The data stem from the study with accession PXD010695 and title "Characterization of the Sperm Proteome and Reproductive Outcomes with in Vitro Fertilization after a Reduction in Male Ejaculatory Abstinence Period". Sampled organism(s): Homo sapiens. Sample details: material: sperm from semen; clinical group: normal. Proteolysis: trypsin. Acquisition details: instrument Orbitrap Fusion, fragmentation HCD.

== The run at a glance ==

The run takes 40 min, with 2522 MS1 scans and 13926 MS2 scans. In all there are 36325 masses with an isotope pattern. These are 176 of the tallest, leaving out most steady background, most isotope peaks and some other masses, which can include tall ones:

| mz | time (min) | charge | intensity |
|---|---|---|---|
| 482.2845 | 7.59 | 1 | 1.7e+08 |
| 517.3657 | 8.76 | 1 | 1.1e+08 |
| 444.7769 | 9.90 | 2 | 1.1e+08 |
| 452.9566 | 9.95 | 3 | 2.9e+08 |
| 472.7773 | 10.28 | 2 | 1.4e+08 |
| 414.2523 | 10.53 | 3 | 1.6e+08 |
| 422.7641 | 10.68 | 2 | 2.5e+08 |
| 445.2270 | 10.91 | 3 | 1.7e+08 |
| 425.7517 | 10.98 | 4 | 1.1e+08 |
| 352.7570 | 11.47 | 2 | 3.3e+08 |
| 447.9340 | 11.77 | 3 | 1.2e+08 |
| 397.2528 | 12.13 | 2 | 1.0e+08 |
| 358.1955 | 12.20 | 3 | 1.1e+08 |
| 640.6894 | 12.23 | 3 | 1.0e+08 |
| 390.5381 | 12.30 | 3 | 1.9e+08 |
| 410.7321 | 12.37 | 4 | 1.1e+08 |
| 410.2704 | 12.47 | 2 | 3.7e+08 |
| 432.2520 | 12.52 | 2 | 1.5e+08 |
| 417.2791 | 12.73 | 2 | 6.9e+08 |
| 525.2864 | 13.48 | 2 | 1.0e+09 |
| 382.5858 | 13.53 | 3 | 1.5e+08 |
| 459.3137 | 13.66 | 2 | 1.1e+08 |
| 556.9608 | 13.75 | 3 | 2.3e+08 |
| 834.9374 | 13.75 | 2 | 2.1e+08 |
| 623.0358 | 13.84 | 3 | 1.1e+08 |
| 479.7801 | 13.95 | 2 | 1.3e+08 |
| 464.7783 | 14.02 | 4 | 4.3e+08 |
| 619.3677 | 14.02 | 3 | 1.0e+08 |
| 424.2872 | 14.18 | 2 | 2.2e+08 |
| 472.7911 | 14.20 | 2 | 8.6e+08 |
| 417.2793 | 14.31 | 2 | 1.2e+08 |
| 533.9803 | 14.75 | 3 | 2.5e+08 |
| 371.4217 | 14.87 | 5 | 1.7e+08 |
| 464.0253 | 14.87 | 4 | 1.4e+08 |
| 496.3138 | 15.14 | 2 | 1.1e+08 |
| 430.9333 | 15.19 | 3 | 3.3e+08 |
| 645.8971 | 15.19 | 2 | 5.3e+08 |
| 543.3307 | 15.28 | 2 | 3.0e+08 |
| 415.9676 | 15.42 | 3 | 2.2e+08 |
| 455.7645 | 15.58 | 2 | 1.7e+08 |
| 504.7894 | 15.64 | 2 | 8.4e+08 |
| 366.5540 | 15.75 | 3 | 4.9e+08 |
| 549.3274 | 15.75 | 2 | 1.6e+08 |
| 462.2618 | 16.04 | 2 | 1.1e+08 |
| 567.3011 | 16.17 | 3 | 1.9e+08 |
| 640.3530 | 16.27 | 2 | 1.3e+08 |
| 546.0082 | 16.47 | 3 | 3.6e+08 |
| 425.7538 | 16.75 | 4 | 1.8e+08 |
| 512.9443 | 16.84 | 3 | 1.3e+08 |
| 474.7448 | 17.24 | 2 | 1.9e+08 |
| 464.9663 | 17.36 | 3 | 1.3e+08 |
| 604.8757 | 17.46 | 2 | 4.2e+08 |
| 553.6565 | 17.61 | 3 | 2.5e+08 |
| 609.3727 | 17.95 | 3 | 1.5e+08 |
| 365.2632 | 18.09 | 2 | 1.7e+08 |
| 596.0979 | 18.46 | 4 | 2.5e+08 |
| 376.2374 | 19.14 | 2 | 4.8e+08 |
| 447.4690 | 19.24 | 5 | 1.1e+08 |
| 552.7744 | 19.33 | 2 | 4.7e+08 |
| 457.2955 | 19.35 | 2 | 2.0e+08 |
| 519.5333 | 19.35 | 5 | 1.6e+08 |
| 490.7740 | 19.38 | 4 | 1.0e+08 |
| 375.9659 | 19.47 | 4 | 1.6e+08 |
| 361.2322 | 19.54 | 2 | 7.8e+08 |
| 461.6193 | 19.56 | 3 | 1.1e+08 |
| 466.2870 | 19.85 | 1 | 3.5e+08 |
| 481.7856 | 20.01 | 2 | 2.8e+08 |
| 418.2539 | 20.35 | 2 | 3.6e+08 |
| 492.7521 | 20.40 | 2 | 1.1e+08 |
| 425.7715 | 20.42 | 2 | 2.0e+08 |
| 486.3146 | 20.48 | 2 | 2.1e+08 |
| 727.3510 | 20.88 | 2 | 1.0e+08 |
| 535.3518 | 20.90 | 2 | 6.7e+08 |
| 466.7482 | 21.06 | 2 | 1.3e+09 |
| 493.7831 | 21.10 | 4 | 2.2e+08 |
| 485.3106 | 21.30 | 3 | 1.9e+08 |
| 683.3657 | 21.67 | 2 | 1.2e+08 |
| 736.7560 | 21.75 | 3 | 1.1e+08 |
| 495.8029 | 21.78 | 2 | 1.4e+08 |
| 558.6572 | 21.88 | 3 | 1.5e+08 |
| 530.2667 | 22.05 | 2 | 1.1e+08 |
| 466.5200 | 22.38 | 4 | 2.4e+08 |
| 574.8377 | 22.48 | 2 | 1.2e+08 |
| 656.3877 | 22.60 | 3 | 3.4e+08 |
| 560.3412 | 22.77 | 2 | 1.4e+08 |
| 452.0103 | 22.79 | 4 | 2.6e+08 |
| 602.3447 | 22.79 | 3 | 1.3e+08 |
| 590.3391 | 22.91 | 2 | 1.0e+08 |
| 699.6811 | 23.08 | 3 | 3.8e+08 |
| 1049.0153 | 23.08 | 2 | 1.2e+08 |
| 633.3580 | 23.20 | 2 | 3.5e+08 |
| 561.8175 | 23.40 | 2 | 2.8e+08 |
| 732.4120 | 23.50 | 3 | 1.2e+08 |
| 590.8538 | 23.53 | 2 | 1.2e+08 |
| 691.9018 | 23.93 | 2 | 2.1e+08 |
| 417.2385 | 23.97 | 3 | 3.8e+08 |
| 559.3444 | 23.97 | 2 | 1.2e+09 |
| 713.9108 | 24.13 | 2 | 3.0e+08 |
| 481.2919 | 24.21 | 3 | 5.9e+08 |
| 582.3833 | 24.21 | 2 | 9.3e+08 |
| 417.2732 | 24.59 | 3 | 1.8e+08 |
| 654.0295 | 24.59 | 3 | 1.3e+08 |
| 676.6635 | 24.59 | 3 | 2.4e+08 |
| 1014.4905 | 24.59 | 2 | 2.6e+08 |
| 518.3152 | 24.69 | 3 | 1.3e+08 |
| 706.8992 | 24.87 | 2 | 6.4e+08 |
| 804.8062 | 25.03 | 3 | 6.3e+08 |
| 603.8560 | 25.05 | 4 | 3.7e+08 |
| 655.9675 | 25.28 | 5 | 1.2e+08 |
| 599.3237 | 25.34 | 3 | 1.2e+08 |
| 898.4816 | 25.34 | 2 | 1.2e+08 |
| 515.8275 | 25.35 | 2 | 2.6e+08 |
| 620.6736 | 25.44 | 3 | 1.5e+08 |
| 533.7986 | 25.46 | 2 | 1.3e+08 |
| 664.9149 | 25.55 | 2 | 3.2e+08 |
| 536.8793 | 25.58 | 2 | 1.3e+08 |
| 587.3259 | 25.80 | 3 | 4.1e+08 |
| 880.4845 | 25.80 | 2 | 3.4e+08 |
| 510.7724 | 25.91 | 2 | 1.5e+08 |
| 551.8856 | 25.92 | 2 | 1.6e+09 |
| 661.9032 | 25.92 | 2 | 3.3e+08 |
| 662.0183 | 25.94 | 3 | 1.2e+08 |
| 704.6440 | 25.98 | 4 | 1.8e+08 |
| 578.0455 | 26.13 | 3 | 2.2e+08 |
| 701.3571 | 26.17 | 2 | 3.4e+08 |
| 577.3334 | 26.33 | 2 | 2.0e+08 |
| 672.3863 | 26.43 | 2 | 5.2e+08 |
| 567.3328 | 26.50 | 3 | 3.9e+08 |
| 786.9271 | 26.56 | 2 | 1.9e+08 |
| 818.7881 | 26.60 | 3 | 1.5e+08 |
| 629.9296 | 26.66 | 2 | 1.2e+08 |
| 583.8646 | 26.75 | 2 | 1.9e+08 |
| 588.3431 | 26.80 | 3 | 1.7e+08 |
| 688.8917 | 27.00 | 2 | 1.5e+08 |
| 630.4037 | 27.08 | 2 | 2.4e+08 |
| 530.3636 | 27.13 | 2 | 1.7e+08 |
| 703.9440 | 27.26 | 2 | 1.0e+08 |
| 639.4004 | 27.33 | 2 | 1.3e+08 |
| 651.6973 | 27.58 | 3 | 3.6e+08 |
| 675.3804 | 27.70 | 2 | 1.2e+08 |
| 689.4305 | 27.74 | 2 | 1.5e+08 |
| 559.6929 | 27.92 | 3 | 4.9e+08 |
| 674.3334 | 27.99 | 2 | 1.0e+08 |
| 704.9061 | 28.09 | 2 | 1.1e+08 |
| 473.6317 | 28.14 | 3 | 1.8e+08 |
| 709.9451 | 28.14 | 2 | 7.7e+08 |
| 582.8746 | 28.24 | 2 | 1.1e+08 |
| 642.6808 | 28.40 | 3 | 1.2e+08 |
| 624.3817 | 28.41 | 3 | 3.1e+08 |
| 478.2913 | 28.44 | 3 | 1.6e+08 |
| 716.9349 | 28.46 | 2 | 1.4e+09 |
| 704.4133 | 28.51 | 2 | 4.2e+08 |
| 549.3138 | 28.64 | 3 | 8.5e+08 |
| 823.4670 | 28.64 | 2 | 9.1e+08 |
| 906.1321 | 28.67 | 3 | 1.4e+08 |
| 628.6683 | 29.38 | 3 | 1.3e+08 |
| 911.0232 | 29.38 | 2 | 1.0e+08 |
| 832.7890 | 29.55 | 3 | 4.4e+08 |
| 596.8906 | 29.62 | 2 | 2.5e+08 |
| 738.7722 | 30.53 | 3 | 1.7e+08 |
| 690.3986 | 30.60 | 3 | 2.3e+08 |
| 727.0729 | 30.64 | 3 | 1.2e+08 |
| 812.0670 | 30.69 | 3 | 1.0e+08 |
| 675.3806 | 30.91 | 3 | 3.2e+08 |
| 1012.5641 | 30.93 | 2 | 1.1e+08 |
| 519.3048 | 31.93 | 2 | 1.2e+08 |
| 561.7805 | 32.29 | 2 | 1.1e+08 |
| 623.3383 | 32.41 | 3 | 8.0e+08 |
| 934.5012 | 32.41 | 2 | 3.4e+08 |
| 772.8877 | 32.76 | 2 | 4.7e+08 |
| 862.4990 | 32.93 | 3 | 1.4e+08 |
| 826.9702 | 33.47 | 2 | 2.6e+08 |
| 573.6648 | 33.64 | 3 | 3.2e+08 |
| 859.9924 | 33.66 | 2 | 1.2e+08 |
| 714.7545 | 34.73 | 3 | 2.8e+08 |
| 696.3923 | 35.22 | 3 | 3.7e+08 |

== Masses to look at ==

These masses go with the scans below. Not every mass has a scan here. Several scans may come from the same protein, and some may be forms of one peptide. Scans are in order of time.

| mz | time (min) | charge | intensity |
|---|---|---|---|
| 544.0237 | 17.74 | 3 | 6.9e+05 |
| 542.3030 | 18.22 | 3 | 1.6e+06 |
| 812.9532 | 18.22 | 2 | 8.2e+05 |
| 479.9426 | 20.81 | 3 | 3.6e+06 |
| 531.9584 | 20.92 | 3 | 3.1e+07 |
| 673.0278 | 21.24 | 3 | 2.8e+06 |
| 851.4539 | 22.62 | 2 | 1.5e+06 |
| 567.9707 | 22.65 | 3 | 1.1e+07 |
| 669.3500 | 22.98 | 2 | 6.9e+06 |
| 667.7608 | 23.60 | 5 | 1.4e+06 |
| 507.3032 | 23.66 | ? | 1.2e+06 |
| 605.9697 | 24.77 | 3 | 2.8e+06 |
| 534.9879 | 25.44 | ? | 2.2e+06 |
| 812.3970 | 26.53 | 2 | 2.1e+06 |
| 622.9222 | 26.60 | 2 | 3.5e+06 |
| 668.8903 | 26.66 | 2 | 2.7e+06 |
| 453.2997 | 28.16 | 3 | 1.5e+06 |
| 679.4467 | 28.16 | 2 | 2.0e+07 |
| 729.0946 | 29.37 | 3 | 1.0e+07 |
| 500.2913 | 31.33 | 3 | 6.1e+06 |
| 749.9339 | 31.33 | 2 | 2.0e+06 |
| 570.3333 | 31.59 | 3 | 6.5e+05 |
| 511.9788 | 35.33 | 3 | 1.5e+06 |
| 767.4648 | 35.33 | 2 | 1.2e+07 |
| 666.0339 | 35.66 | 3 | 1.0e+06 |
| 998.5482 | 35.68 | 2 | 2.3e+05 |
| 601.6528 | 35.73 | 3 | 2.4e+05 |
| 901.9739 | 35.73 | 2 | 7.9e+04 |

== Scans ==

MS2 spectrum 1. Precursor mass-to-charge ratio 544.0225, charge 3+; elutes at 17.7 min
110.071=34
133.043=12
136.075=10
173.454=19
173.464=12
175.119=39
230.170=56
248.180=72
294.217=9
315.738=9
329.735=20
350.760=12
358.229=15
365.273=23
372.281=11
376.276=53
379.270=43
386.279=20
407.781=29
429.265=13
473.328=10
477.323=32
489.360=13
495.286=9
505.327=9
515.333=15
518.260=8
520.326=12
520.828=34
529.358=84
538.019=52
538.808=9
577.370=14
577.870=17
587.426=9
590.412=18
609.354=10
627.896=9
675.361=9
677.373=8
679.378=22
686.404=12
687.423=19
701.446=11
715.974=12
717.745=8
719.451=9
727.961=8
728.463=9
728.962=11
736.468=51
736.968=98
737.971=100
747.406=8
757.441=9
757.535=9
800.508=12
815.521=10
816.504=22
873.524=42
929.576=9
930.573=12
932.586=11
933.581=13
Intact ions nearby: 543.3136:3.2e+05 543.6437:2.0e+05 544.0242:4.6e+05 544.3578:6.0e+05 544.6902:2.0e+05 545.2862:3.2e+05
Plausible peptides: {"(+229.16)-K(+229.16)AVGPEITK(+229.16)": 0.99}
Fragment assignments:
ion	m/z
cleaved tag	230.170
b1 2+	294.217
b2 2+	329.735
y1	376.276
b3 2+	379.270
b4 2+	407.781
y2	477.323
b6 2+	520.828
precursor-H2O 3+	538.019
b7 2+	577.370
b7 2+ 13C	577.870
b1	587.426
y3	590.412
b8 2+	627.896
y4-H2O	701.446
y4	719.451
b3	757.535
y5	816.504
y6	873.524

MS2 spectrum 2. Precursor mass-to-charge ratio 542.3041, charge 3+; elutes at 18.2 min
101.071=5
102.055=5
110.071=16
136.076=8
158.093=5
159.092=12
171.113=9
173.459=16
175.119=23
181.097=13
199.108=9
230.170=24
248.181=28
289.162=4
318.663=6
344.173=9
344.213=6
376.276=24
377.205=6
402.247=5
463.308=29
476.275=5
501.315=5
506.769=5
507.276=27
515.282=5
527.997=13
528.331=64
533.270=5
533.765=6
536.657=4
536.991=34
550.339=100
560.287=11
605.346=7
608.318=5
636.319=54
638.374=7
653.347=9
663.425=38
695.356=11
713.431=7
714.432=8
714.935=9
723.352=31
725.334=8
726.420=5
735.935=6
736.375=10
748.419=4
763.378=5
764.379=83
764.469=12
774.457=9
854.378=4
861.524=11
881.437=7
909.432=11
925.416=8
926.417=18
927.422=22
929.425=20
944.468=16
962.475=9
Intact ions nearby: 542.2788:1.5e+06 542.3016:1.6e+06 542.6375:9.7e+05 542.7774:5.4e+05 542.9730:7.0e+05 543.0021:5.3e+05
Plausible peptides: {"(+229.16)-NYEQPTISSK(+229.16)": 0.99}
Fragment assignments:
ion	m/z
imm. Q	101.071
imm. E	102.055
imm. Y	136.076
internal-PT-CO	171.113
internal-PT-H2O	181.097
internal-PT	199.108
cleaved tag	230.170
b1	344.213
y1	376.276
y2	463.308
b2	507.276
y3	550.339
a3	608.318
b3	636.319
y4	663.425
b4	764.379
y5	764.469
y6	861.524
b6-H2O	944.468
b6	962.475

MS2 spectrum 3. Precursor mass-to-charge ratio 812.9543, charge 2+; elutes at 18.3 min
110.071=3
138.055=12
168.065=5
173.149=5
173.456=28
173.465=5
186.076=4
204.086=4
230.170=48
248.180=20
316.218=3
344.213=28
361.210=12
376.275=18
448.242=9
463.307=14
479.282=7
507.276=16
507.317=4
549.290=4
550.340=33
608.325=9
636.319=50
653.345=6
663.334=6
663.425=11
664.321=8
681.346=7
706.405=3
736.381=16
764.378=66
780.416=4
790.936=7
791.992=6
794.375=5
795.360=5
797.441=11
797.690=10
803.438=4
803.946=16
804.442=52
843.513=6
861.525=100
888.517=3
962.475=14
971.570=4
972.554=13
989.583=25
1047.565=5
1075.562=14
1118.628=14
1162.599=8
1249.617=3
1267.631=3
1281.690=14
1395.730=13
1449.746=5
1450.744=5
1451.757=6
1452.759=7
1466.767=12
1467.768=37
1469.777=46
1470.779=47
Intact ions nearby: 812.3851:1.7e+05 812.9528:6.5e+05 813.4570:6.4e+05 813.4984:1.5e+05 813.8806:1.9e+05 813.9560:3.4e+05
The same neutral mass as scan 2, at another charge and at about the same time. Recurring here: that scan's b3, b4, b6, y1, y2, y3, y4 and y6.
Plausible peptides: {"(+229.16)-NYEQPTISSK(+229.16)": 0.99}
Fragment assignments:
ion	m/z
cleaved tag	230.170
a1	316.218
b1	344.213
y1	376.275
y2	463.307
a2	479.282
b2	507.276
y3	550.340
a3	608.325
b3	636.319
y4	663.425
a4	736.381
b4	764.378
precursor-H2O 2+	803.946
precursor-NH3 2+	804.442
y6-H2O	843.513
y6	861.525
b6	962.475
y7-H2O	971.570
y7-NH3	972.554
y7	989.583
a7	1047.565
b7	1075.562
y8	1118.628
b8	1162.599
b9	1249.617
y9	1281.690

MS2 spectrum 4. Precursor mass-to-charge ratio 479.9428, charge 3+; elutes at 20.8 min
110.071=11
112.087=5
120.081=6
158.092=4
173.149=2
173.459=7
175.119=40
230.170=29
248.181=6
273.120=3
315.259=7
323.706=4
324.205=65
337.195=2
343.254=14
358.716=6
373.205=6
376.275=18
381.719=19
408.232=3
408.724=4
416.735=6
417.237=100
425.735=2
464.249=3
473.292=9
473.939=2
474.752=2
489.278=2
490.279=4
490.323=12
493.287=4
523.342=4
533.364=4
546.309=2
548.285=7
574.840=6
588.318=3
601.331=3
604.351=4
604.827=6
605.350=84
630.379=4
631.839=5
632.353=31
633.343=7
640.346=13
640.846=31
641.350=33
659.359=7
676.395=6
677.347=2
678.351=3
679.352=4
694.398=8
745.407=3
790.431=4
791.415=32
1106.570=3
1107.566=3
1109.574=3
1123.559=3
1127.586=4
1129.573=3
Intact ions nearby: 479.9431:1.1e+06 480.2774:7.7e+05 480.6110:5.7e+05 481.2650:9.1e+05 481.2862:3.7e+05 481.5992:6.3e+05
Plausible peptides: unidentified

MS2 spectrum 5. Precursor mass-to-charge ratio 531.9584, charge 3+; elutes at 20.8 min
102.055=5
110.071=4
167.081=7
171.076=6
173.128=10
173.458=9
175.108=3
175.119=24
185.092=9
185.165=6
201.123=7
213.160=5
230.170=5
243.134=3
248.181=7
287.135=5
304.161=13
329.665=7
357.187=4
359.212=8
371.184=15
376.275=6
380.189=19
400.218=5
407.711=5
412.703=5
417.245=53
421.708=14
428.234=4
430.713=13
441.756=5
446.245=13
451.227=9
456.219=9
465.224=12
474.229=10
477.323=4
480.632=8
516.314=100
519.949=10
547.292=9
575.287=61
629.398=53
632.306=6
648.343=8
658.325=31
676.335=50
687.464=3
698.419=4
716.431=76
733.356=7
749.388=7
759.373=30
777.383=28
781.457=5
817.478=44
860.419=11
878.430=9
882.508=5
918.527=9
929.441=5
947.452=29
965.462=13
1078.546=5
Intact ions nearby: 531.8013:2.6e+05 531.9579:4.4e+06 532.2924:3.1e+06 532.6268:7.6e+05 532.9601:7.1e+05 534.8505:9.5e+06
Plausible peptides: no peptide assigned

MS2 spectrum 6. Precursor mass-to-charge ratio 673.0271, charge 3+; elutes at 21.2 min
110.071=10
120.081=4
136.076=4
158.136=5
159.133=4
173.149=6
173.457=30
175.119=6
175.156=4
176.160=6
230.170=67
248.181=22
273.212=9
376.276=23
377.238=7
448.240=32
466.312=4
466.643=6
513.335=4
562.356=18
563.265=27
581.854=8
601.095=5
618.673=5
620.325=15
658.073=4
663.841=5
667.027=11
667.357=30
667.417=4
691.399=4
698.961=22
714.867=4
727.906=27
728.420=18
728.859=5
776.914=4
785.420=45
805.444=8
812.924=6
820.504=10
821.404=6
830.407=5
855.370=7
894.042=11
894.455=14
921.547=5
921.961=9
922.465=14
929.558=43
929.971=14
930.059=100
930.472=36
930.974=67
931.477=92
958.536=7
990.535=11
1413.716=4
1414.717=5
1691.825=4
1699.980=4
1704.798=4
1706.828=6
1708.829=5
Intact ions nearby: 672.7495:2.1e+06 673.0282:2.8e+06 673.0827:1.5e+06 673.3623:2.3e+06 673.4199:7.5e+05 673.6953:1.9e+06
Plausible peptides: {"(+229.16)-W(+31.99)DYEK(+229.16)NEWK(+229.16)": 0.90}
Fragment assignments:
ion	m/z
imm. Y	136.076
cleaved tag	230.170
y1	376.276
b1	448.240
y2	562.356
b2	563.265
y5 2+	581.854
b6 2+	663.841
precursor-H2O 3+	667.027
precursor-NH3 3+	667.357
y3	691.399
y7 2+	727.906
y8-NH3 2+	776.914
y8 2+	785.420
y4	805.444
b8 2+	821.404
b4	855.370

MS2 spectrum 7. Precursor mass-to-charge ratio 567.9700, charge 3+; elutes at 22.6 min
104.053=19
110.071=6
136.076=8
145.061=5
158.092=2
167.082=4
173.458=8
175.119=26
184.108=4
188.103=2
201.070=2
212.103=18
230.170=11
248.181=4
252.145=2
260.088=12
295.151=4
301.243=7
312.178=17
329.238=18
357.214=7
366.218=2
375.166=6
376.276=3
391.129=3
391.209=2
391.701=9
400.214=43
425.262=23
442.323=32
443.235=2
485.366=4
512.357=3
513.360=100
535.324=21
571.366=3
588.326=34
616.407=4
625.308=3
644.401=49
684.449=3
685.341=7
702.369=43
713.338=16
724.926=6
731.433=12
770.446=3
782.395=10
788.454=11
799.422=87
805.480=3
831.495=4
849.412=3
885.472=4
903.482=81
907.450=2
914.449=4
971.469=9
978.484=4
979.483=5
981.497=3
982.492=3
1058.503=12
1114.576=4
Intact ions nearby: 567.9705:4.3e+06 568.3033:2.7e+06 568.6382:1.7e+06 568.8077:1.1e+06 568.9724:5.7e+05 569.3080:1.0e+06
Plausible peptides: {"(+229.16)-VLAMSGDPNYLHR": 0.99}
Fragment assignments:
ion	m/z
imm. M	104.053
imm. H	110.071
imm. Y	136.076
internal-SG	145.061
y1-NH3	158.092
y1	175.119
internal-PN-CO	184.108
internal-PN	212.103
cleaved tag	230.170
internal-SGD	260.088
y2-NH3	295.151
a1	301.243
y2	312.178
b1	329.238
internal-PNY	375.166
internal-MSGD	391.129
y6-NH3 2+	391.701
y6 2+	400.214
y3	425.262
b2	442.323
a3	485.366
b3	513.360
y4	588.326
a4	616.407
internal-PNYLH	625.308
b4	644.401
y5-NH3	685.341
y5	702.369
b5	731.433
b6-H2O	770.446
y6-NH3	782.395
b6	788.454
y6	799.422
b7-H2O	885.472
b7	903.482
y7	914.449
y8	971.469
y9	1058.503
b9	1114.576

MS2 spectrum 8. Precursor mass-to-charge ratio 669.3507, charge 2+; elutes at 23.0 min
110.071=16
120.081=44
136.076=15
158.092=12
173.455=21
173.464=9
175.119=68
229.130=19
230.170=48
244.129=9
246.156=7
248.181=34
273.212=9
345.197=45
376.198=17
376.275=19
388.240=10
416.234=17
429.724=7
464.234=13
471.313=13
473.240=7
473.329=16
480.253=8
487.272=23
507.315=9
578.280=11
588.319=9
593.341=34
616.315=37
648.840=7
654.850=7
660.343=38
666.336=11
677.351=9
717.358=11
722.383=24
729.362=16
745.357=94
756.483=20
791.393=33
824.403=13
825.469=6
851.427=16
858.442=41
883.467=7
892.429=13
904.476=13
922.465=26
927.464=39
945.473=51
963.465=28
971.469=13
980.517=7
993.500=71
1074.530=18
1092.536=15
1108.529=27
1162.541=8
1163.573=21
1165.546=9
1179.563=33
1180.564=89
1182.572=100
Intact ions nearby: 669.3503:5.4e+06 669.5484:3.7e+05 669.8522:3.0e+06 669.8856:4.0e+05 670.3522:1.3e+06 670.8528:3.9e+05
Plausible peptides: {"(+229.16)-DAAEELSFAR": 0.99}
Fragment assignments:
ion	m/z
imm. F	120.081
y1-NH3	158.092
y1	175.119
y2-NH3	229.130
cleaved tag	230.170
y2	246.156
b1	345.197
y3-NH3	376.198
a2	388.240
b2	416.234
y4	480.253
b3	487.272
a4	588.319
y5	593.341
b4	616.315
precursor-H2O 2+	660.343
a5	717.358
y6	722.383
b5	745.357
y7	851.427
b6	858.442
y8	922.465
b7-H2O	927.464
b7	945.473
y9	993.500
b8-H2O	1074.530
b8	1092.536
b9	1163.573

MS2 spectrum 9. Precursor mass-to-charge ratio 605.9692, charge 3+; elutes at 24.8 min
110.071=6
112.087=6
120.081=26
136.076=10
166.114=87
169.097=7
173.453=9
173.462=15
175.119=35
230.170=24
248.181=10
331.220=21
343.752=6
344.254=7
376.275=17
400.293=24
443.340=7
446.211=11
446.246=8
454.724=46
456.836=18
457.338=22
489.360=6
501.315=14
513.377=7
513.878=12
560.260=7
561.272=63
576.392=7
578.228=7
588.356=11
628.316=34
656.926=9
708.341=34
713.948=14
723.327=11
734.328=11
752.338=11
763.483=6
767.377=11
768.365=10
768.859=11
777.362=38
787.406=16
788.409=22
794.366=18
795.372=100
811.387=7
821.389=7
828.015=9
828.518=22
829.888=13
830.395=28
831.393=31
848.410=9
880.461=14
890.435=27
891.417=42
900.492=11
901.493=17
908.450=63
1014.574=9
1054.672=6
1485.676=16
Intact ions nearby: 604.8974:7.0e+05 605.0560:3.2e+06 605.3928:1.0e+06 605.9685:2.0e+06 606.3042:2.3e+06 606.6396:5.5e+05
Plausible peptides: {"(+229.16)-SEDFSLPAYMDRR": 0.99}
Fragment assignments:
ion	m/z
imm. R-NH3	112.087
imm. F	120.081
imm. Y	136.076
y2 2+	166.114
internal-PA	169.097
y1	175.119
cleaved tag	230.170
y2	331.220
y7-NH3 2+	446.211
b2	446.246
y7 2+	454.724
y4-NH3	560.260
b3	561.272
internal-PAYMD	578.228
y10 2+	628.316
b4	708.341
y5-NH3	723.327
internal-PAYMDR	734.328
a5	767.377
b5-H2O	777.362
y6-NH3	794.366
b5	795.372
y6	811.387
b12 2+	821.389
a6	880.461
y7-NH3	891.417
b6	908.450
b11	1485.676

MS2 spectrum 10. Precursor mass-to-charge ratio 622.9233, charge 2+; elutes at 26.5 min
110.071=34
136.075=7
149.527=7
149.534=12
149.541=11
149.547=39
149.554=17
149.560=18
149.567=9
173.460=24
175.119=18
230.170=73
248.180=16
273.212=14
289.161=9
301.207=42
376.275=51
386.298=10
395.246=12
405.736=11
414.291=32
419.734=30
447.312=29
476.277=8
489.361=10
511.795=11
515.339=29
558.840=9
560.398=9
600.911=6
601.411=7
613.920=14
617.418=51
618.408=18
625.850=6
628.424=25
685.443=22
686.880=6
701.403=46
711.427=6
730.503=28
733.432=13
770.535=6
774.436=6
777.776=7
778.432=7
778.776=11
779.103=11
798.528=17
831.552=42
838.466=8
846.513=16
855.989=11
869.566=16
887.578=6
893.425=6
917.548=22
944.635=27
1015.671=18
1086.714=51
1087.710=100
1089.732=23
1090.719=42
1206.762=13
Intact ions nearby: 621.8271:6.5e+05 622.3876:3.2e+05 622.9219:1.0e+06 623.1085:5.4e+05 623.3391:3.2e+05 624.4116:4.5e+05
Plausible peptides: {"(+229.16)-ALTLGLAK(+229.16)": 0.99}
Fragment assignments:
ion	m/z
cleaved tag	230.170
a1	273.212
b1	301.207
y1	376.275
a2	386.298
b2	414.291
y2	447.312
b3	515.339
y3	560.398
precursor-H2O 2+	613.920
y4	617.418
b4	628.424
b5	685.443
y5	730.503
a6	770.535
b6	798.528
y6	831.552
b7	869.566
y7	944.635

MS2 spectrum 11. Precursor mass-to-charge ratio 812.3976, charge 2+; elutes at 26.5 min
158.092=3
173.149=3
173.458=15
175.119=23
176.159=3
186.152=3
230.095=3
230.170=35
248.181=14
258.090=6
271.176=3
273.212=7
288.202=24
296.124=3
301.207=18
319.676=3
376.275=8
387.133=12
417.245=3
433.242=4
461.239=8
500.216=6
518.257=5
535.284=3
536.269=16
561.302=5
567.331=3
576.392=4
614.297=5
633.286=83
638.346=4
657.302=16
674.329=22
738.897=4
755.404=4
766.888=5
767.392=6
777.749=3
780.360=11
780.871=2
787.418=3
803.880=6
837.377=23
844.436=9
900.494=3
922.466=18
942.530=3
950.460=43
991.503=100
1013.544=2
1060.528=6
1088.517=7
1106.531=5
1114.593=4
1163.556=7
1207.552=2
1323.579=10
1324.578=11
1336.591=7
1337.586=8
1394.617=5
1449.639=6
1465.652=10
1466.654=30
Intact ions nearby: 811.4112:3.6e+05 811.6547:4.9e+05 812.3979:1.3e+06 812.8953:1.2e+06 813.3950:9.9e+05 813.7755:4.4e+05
Plausible peptides: {"(+229.16)-AC(+57.02)GN(+0.98)FGIPC(+57.02)ELR": 0.99}
Fragment assignments:
ion	m/z
y1-NH3	158.092
y1	175.119
internal-PC(+57.02)-CO	230.095
cleaved tag	230.170
internal-PC(+57.02)	258.090
y2-NH3	271.176
a1	273.212
y2	288.202
b1	301.207
internal-PC(+57.02)E	387.133
y3	417.245
a2	433.242
b2	461.239
internal-IPC(+57.02)E	500.216
b3	518.257
b4	633.286
y5-NH3	657.302
y5	674.329
b5	780.360
y6	787.418
precursor-NH3 2+	803.880
b6	837.377
y7	844.436
a7	922.466
b7	950.460
y8	991.503
y9-H2O	1088.517
y9	1106.531
y10	1163.556
b9	1207.552
y11	1323.579
y11 13C	1324.578
b10	1336.591
b10 13C	1337.586

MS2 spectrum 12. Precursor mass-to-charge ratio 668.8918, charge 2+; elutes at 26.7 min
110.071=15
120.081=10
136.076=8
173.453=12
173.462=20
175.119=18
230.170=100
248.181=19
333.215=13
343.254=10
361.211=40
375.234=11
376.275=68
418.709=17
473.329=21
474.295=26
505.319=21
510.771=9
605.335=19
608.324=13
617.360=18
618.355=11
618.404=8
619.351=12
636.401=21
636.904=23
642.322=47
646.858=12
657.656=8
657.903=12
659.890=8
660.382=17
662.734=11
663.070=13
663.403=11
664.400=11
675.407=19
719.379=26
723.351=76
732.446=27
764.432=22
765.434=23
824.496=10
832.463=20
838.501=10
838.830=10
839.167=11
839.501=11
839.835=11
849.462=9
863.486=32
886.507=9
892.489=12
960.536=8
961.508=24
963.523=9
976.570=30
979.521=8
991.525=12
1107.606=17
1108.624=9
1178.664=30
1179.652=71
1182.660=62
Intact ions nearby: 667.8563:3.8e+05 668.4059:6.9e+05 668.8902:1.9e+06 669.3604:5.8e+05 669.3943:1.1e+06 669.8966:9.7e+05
Plausible peptides: {"(+229.16)-MLMNIEK(+229.16)": 0.99}
Fragment assignments:
ion	m/z
cleaved tag	230.170
a1	333.215
b1	361.211
y1	376.275
b2	474.295
y2	505.319
b3	605.335
y3	618.404
precursor-H2O 2+	659.890
precursor-NH3 2+	660.382
b4	719.379
y4	732.446
b5	832.463
y5	863.486
b6	961.508
y6	976.570

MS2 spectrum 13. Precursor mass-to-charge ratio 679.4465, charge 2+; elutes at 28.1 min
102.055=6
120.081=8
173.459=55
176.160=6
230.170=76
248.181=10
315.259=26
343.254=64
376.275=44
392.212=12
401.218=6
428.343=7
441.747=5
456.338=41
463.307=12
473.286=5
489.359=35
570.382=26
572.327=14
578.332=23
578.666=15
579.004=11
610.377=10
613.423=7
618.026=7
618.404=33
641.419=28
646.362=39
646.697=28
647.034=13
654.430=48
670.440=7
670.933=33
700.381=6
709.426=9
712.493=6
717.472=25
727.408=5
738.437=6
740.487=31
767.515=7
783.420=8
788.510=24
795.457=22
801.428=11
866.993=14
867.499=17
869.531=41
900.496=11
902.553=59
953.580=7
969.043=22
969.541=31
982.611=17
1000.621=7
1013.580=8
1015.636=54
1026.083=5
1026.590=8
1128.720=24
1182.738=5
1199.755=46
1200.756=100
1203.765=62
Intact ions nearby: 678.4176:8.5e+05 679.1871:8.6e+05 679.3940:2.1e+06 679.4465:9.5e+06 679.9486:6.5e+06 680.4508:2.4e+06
Plausible peptides: {"(+229.16)-LINAVELK(+229.16)": 0.99}
Fragment assignments:
ion	m/z
imm. E	102.055
cleaved tag	230.170
a1	315.259
b1	343.254
y1	376.275
a2	428.343
b2	456.338
y2	489.359
b3	570.382
a4	613.423
y3	618.404
b4	641.419
precursor-H2O 2+	670.440
precursor-NH3 2+	670.933
a5	712.493
y4	717.472
b5	740.487
y5	788.510
b6	869.531
y6	902.553
b7	982.611
y7	1015.636

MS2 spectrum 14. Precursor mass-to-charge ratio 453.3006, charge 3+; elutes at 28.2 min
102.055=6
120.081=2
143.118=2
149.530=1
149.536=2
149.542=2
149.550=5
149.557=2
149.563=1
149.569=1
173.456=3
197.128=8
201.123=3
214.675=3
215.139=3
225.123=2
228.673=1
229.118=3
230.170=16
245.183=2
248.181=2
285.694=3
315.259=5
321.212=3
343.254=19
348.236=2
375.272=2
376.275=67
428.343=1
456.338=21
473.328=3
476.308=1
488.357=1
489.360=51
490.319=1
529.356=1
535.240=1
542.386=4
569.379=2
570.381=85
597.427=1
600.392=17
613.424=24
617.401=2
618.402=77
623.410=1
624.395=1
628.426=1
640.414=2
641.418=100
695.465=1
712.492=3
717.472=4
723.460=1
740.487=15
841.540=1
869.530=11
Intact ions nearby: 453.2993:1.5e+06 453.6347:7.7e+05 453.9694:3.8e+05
The same neutral mass as scan 13, in a different charge state and at about the same time. Shared peaks include scan 13's b3, b4, b5, b6, y1, y2, y3 and y4.
Plausible peptides: {"(+229.16)-LINAVELK(+229.16)": 0.99}
Fragment assignments:
ion	m/z
imm. E	102.055
internal-VE-CO	201.123
internal-VE	229.118
cleaved tag	230.170
y2 2+	245.183
a1	315.259
b1	343.254
y1	376.275
a2	428.343
b2	456.338
y2	489.360
a3	542.386
b3	570.381
y3-H2O	600.392
a4	613.424
y3	618.402
b4-H2O	623.410
b4-NH3	624.395
b4	641.418
a5	712.492
y4	717.472
b5-NH3	723.460
b5	740.487
a6	841.540
b6	869.530

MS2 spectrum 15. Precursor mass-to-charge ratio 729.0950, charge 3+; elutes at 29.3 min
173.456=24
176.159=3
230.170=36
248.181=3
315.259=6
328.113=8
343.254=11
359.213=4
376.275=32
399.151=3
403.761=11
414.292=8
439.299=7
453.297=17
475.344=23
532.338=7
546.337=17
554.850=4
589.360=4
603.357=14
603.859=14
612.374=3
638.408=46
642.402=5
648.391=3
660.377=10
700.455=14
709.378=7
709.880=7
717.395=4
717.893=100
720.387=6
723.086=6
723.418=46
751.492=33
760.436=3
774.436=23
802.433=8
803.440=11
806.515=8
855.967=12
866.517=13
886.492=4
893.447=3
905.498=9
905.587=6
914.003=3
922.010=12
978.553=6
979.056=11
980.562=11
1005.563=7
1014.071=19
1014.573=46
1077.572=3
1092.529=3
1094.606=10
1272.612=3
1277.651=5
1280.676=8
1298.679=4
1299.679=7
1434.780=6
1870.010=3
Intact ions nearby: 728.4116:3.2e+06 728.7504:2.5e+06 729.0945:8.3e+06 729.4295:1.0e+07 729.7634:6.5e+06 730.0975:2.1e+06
Plausible peptides: no confident match

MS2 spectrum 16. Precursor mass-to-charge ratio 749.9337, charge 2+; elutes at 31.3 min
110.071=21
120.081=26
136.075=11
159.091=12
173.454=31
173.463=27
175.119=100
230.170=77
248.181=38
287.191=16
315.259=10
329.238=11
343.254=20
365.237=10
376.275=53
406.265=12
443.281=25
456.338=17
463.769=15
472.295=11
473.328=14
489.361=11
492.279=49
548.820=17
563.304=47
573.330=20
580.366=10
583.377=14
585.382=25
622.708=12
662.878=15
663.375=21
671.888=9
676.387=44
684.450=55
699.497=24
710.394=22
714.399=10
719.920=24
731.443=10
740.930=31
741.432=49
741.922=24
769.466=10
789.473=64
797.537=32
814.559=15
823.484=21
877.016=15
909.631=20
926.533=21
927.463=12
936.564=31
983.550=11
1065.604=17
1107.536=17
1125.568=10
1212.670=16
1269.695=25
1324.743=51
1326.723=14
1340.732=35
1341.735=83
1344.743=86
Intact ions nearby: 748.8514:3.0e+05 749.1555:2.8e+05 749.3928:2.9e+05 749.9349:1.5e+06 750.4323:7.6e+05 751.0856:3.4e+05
Plausible peptides: {"(+229.16)-GFEIIHGLLDR": 0.99}
Fragment assignments:
ion	m/z
imm. H	110.071
imm. F	120.081
y1	175.119
cleaved tag	230.170
b1	287.191
a2	406.265
b6 2+	463.769
b7 2+	492.279
b8 2+	548.820
b3	563.304
y5	573.330
b10 2+	662.878
b10 2+ 13C	663.375
b4	676.387
y6	710.394
precursor-H2O 2+	740.930
precursor-H2O 2+ 13C	741.432
b5	789.473
y7	823.484
b6	926.533
y8	936.564
b7	983.550
y9	1065.604
y10	1212.670
b10	1324.743

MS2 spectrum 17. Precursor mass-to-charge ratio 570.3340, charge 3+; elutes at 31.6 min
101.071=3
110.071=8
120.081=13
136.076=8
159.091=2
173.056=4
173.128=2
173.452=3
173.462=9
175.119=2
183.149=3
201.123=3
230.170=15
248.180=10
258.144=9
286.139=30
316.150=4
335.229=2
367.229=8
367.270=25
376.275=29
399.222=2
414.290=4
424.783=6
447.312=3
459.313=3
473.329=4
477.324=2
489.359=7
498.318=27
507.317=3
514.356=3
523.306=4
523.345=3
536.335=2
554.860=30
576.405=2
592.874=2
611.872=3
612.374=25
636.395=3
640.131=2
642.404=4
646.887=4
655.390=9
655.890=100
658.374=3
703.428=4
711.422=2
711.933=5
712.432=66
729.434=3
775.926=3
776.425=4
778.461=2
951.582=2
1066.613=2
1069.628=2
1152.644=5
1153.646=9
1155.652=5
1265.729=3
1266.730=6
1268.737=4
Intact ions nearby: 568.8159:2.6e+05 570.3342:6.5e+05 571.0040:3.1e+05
Plausible peptides: {"DGIISDIFDK(+229.16)K(+229.16)": 0.99}
Fragment assignments:
ion	m/z
imm. F	120.081
b2	173.056
internal-IS-CO	173.128
internal-IS	201.123
cleaved tag	230.170
a3	258.144
b3	286.139
internal-ISD	316.150
y2 2+	367.270
y1	376.275
b4	399.222
y3 2+	424.783
y4 2+	498.318
y5 2+	554.860
y6 2+	612.374
y7-H2O 2+	646.887
y7 2+	655.890
y8-H2O 2+	703.428
y8 2+	712.432

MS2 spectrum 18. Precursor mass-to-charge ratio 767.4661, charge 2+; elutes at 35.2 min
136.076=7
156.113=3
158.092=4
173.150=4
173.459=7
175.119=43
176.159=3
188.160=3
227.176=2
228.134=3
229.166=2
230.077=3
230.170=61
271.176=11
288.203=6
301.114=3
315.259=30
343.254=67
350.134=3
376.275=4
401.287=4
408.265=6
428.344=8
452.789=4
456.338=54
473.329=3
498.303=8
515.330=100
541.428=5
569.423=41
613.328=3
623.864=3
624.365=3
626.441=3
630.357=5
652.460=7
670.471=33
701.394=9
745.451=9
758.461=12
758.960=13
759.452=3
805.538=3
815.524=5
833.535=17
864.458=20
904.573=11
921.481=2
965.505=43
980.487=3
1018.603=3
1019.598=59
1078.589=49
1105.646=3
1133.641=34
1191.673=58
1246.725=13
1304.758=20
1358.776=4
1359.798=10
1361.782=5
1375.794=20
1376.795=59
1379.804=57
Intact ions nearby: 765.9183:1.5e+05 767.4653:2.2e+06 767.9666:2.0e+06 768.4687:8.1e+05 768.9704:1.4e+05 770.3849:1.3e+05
Plausible peptides: {"(+229.16)-LLLTYADNILR": 0.99}
Fragment assignments:
ion	m/z
imm. Y	136.076
y1-NH3	158.092
y1	175.119
internal-LL	227.176
internal-NI	228.134
internal-DN	230.077
cleaved tag	230.170
y2-NH3	271.176
y2	288.203
internal-ADN	301.114
a1	315.259
b1	343.254
internal-YAD	350.134
y3	401.287
a2	428.344
b2	456.338
y4-NH3	498.303
y4	515.330
a3	541.428
b3	569.423
y5-NH3	613.328
y5	630.357
b4-H2O	652.460
b4	670.471
y6	701.394
precursor-H2O 2+	758.461
precursor-H2O 2+ 13C	758.960
a5	805.538
b5-H2O	815.524
b5	833.535
y7	864.458
b6	904.573
y8	965.505
b7	1019.598
y9	1078.589
a8	1105.646
b8	1133.641
y10	1191.673
b9	1246.725
b10	1359.798

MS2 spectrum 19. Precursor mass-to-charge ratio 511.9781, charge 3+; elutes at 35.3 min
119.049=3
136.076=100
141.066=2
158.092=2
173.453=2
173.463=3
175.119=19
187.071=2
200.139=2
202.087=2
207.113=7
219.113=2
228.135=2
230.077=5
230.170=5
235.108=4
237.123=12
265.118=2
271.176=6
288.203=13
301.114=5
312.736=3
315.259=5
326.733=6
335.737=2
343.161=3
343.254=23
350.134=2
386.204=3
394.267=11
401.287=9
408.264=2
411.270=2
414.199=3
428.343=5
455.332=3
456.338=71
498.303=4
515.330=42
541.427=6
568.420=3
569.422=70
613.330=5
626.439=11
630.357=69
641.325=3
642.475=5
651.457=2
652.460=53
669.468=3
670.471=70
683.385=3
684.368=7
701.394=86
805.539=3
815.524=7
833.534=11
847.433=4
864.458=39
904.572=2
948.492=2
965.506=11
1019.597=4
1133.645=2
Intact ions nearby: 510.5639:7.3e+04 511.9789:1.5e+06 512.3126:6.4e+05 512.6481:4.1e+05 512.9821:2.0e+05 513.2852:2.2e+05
The same neutral mass as scan 18, in a different charge state and at about the same time. Shared peaks include scan 18's y1, y2, y3, y4, y5, y6, y7 and y8.
Plausible peptides: {"(+229.16)-LLLTYADNILR": 0.99}
Fragment assignments:
ion	m/z
imm. Y	136.076
y1-NH3	158.092
y1	175.119
internal-AD	187.071
internal-NI-CO	200.139
internal-YA-CO	207.113
internal-NI	228.135
internal-DN	230.077
cleaved tag	230.170
internal-YA	235.108
internal-TY-CO	237.123
internal-TY	265.118
y2-NH3	271.176
y2	288.203
internal-ADN	301.114
a1	315.259
internal-DNI	343.161
b1	343.254
internal-YAD	350.134
y3	401.287
internal-ADNI	414.199
a2	428.343
b2	456.338
y4-NH3	498.303
y4	515.330
a3	541.427
b3	569.422
y5-NH3	613.330
y5	630.357
a4	642.475
b4-H2O	652.460
b4	670.471
y6-H2O	683.385
y6-NH3	684.368
y6	701.394
a5	805.539
b5-H2O	815.524
b5	833.534
y7-NH3	847.433
y7	864.458
b6	904.572
y8	965.506
b7	1019.597
b8	1133.645

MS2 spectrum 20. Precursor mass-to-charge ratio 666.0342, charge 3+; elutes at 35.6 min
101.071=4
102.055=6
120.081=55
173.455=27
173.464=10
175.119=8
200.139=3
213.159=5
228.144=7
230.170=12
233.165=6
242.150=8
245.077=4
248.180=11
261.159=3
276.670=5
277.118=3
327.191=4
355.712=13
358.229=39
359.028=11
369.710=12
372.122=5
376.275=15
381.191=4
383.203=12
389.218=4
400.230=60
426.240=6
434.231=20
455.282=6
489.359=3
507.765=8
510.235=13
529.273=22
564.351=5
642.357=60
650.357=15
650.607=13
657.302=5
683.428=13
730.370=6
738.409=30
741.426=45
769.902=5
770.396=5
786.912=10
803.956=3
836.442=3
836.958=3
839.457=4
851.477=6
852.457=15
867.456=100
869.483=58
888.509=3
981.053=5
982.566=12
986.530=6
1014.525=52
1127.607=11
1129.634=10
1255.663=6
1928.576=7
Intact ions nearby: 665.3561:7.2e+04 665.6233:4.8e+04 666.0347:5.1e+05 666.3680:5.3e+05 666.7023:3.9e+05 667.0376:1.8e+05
Plausible peptides: {"(+229.16)-QPPWEFLQVLEPGAR": 0.99}
Fragment assignments:
ion	m/z
imm. Q	101.071
imm. E	102.055
imm. F	120.081
y1	175.119
internal-VL	213.159
y2-H2O	228.144
cleaved tag	230.170
internal-FL-CO	233.165
internal-LQ	242.150
internal-FL	261.159
internal-EF	277.118
b1	358.229
internal-PPW	381.191
y4-NH3	383.203
internal-FLQ	389.218
y4	400.230
y8-H2O 2+	426.240
b2	455.282
internal-PPWE	510.235
y5	529.273
y6	642.357
internal-PPWEF	657.302
b4	738.409
y7	741.426
a5	839.457
y8-H2O	851.477
y8-NH3	852.457
b5	867.456
y8	869.483
y9	982.566
a6	986.530
b6	1014.525
b7	1127.607
y10	1129.634
b8	1255.663

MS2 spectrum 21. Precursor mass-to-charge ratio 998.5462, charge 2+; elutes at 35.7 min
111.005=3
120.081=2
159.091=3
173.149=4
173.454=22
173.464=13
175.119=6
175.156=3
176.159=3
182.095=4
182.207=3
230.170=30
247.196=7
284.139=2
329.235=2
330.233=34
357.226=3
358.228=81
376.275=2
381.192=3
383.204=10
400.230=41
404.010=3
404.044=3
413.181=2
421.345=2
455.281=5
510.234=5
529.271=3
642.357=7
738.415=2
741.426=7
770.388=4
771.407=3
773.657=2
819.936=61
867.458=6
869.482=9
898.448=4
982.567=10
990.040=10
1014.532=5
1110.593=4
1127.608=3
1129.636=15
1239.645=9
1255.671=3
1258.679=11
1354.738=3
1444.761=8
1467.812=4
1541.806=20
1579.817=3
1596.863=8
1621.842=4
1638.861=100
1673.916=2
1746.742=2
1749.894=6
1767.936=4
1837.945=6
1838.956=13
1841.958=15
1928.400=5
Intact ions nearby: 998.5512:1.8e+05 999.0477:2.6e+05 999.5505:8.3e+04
Same neutral mass as scan 20, in a different charge state and at about the same time. Shared peaks include scan 20's y1, y4, y5, y6, y7, y8, y9 and y10.
Plausible peptides: {"(+229.16)-QPPWEFLQVLEPGAR": 0.99}
Fragment assignments:
ion	m/z
imm. F	120.081
imm. W	159.091
y1	175.119
cleaved tag	230.170
internal-PW	284.139
a1	330.233
b1	358.228
internal-PPW	381.192
y4-NH3	383.204
y4	400.230
internal-PWE	413.181
b2	455.281
internal-PPWE	510.234
y5	529.271
y6	642.357
b4	738.415
y7	741.426
internal-PPWEFL	770.388
y13 2+	771.407
y14 2+	819.936
b5	867.458
y8	869.482
y9	982.567
precursor-NH3 2+	990.040
b6	1014.532
b7-NH3	1110.593
b7	1127.608
y10	1129.636
b8	1255.671
y11	1258.679
b9	1354.738
y12	1444.761
b10	1467.812
y13	1541.806
b11	1596.863
y14-NH3	1621.842
y14	1638.861

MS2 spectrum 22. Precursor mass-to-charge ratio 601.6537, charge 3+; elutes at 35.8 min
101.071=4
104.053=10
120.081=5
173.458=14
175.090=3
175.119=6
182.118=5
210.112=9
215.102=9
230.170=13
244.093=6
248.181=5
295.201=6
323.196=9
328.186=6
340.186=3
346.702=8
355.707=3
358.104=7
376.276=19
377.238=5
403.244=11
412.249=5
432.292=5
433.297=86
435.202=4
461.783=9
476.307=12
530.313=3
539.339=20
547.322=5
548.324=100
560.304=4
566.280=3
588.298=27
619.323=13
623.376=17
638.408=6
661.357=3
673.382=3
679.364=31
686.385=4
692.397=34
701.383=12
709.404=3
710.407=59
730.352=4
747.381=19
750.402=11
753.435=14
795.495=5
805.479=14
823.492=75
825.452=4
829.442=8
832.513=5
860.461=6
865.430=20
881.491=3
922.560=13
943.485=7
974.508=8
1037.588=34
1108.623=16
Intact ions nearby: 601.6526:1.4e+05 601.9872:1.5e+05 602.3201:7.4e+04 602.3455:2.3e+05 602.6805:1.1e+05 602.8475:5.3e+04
Plausible peptides: {"(+229.16)-DGWIQNLQALMER": 0.90}
Fragment assignments:
ion	m/z
imm. Q	101.071
imm. M	104.053
y1	175.119
cleaved tag	230.170
y3	435.202
a3	560.304
b3	588.298
y5	619.323
a4	673.382
b4	701.383
y6-NH3	730.352
y6	747.381
b5	829.442
y7	860.461
b6	943.485
y8	974.508

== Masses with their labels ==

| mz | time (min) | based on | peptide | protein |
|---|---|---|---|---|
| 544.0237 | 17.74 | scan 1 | (+229.16)-K(+229.16)AVGPEITK(+229.16) | PPP2R1A |
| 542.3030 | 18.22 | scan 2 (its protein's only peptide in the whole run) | (+229.16)-NYEQPTISSK(+229.16) | SPATA6 (rests on one peptide) |
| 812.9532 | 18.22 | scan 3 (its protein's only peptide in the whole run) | (+229.16)-NYEQPTISSK(+229.16) | SPATA6 (rests on one peptide) |
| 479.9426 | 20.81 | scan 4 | unassigned | - |
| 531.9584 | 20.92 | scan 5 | unassigned | - |
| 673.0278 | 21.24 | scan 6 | (+229.16)-W(+31.99)DYEK(+229.16)NEWK(+229.16) | COX4I1 |
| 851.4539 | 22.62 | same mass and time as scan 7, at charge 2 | (+229.16)-VLAMSGDPNYLHR | PPP2R1A |
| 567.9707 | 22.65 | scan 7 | (+229.16)-VLAMSGDPNYLHR | PPP2R1A |
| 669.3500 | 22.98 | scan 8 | (+229.16)-DAAEELSFAR | QRICH2 |
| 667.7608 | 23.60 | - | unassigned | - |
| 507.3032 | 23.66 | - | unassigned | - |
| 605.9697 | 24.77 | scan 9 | (+229.16)-SEDFSLPAYMDRR | COX4I1 |
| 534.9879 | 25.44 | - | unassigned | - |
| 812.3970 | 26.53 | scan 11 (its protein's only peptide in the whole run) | (+229.16)-AC(+57.02)GN(+0.98)FGIPC(+57.02)ELR | PAICS (rests on one peptide) |
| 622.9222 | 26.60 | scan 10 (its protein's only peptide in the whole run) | (+229.16)-ALTLGLAK(+229.16) | PAXX (rests on one peptide) |
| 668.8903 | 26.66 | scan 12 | (+229.16)-MLMNIEK(+229.16) | QRICH2 |
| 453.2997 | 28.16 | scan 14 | (+229.16)-LINAVELK(+229.16) | MARS1 |
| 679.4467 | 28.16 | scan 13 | (+229.16)-LINAVELK(+229.16) | MARS1 |
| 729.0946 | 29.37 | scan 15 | unassigned | - |
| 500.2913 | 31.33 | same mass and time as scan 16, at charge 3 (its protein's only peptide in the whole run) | (+229.16)-GFEIIHGLLDR | FARSB (rests on one peptide) |
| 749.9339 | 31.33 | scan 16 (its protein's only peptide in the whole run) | (+229.16)-GFEIIHGLLDR | FARSB (rests on one peptide) |
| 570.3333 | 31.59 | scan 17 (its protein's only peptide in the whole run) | DGIISDIFDK(+229.16)K(+229.16) | EIF2AK2 (rests on one peptide) |
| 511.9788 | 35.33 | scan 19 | (+229.16)-LLLTYADNILR | NGLY1 |
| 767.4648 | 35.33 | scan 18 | (+229.16)-LLLTYADNILR | NGLY1 |
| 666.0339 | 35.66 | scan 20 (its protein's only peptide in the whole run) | (+229.16)-QPPWEFLQVLEPGAR | SPAG8 (rests on one peptide) |
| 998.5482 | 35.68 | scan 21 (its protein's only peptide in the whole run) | (+229.16)-QPPWEFLQVLEPGAR | SPAG8 (rests on one peptide) |
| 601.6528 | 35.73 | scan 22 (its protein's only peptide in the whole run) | (+229.16)-DGWIQNLQALMER | TSC2 (rests on one peptide) |
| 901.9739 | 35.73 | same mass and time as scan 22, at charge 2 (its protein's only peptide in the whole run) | (+229.16)-DGWIQNLQALMER | TSC2 (rests on one peptide) |

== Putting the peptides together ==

- Scans 1 and 7: 2 peptides of Serine/threonine-protein phosphatase 2A 65 kDa regulatory subunit A alpha isoform (PPP2R1A, P30153). These scans cover residues 272-280 and 486-498 of its 589 residues.
- Scans 6 and 9: 2 peptides of Cytochrome c oxidase subunit 4 isoform 1, mitochondrial (COX4I1, P13073). These scans cover residues 30-42 and 160-168 of its 169 residues.
- Scans 8 and 12: 2 peptides of Glutamine-rich protein 2 (QRICH2, Q9H0J4). These scans cover residues 3-12 and 1502-1508 of its 1663 residues.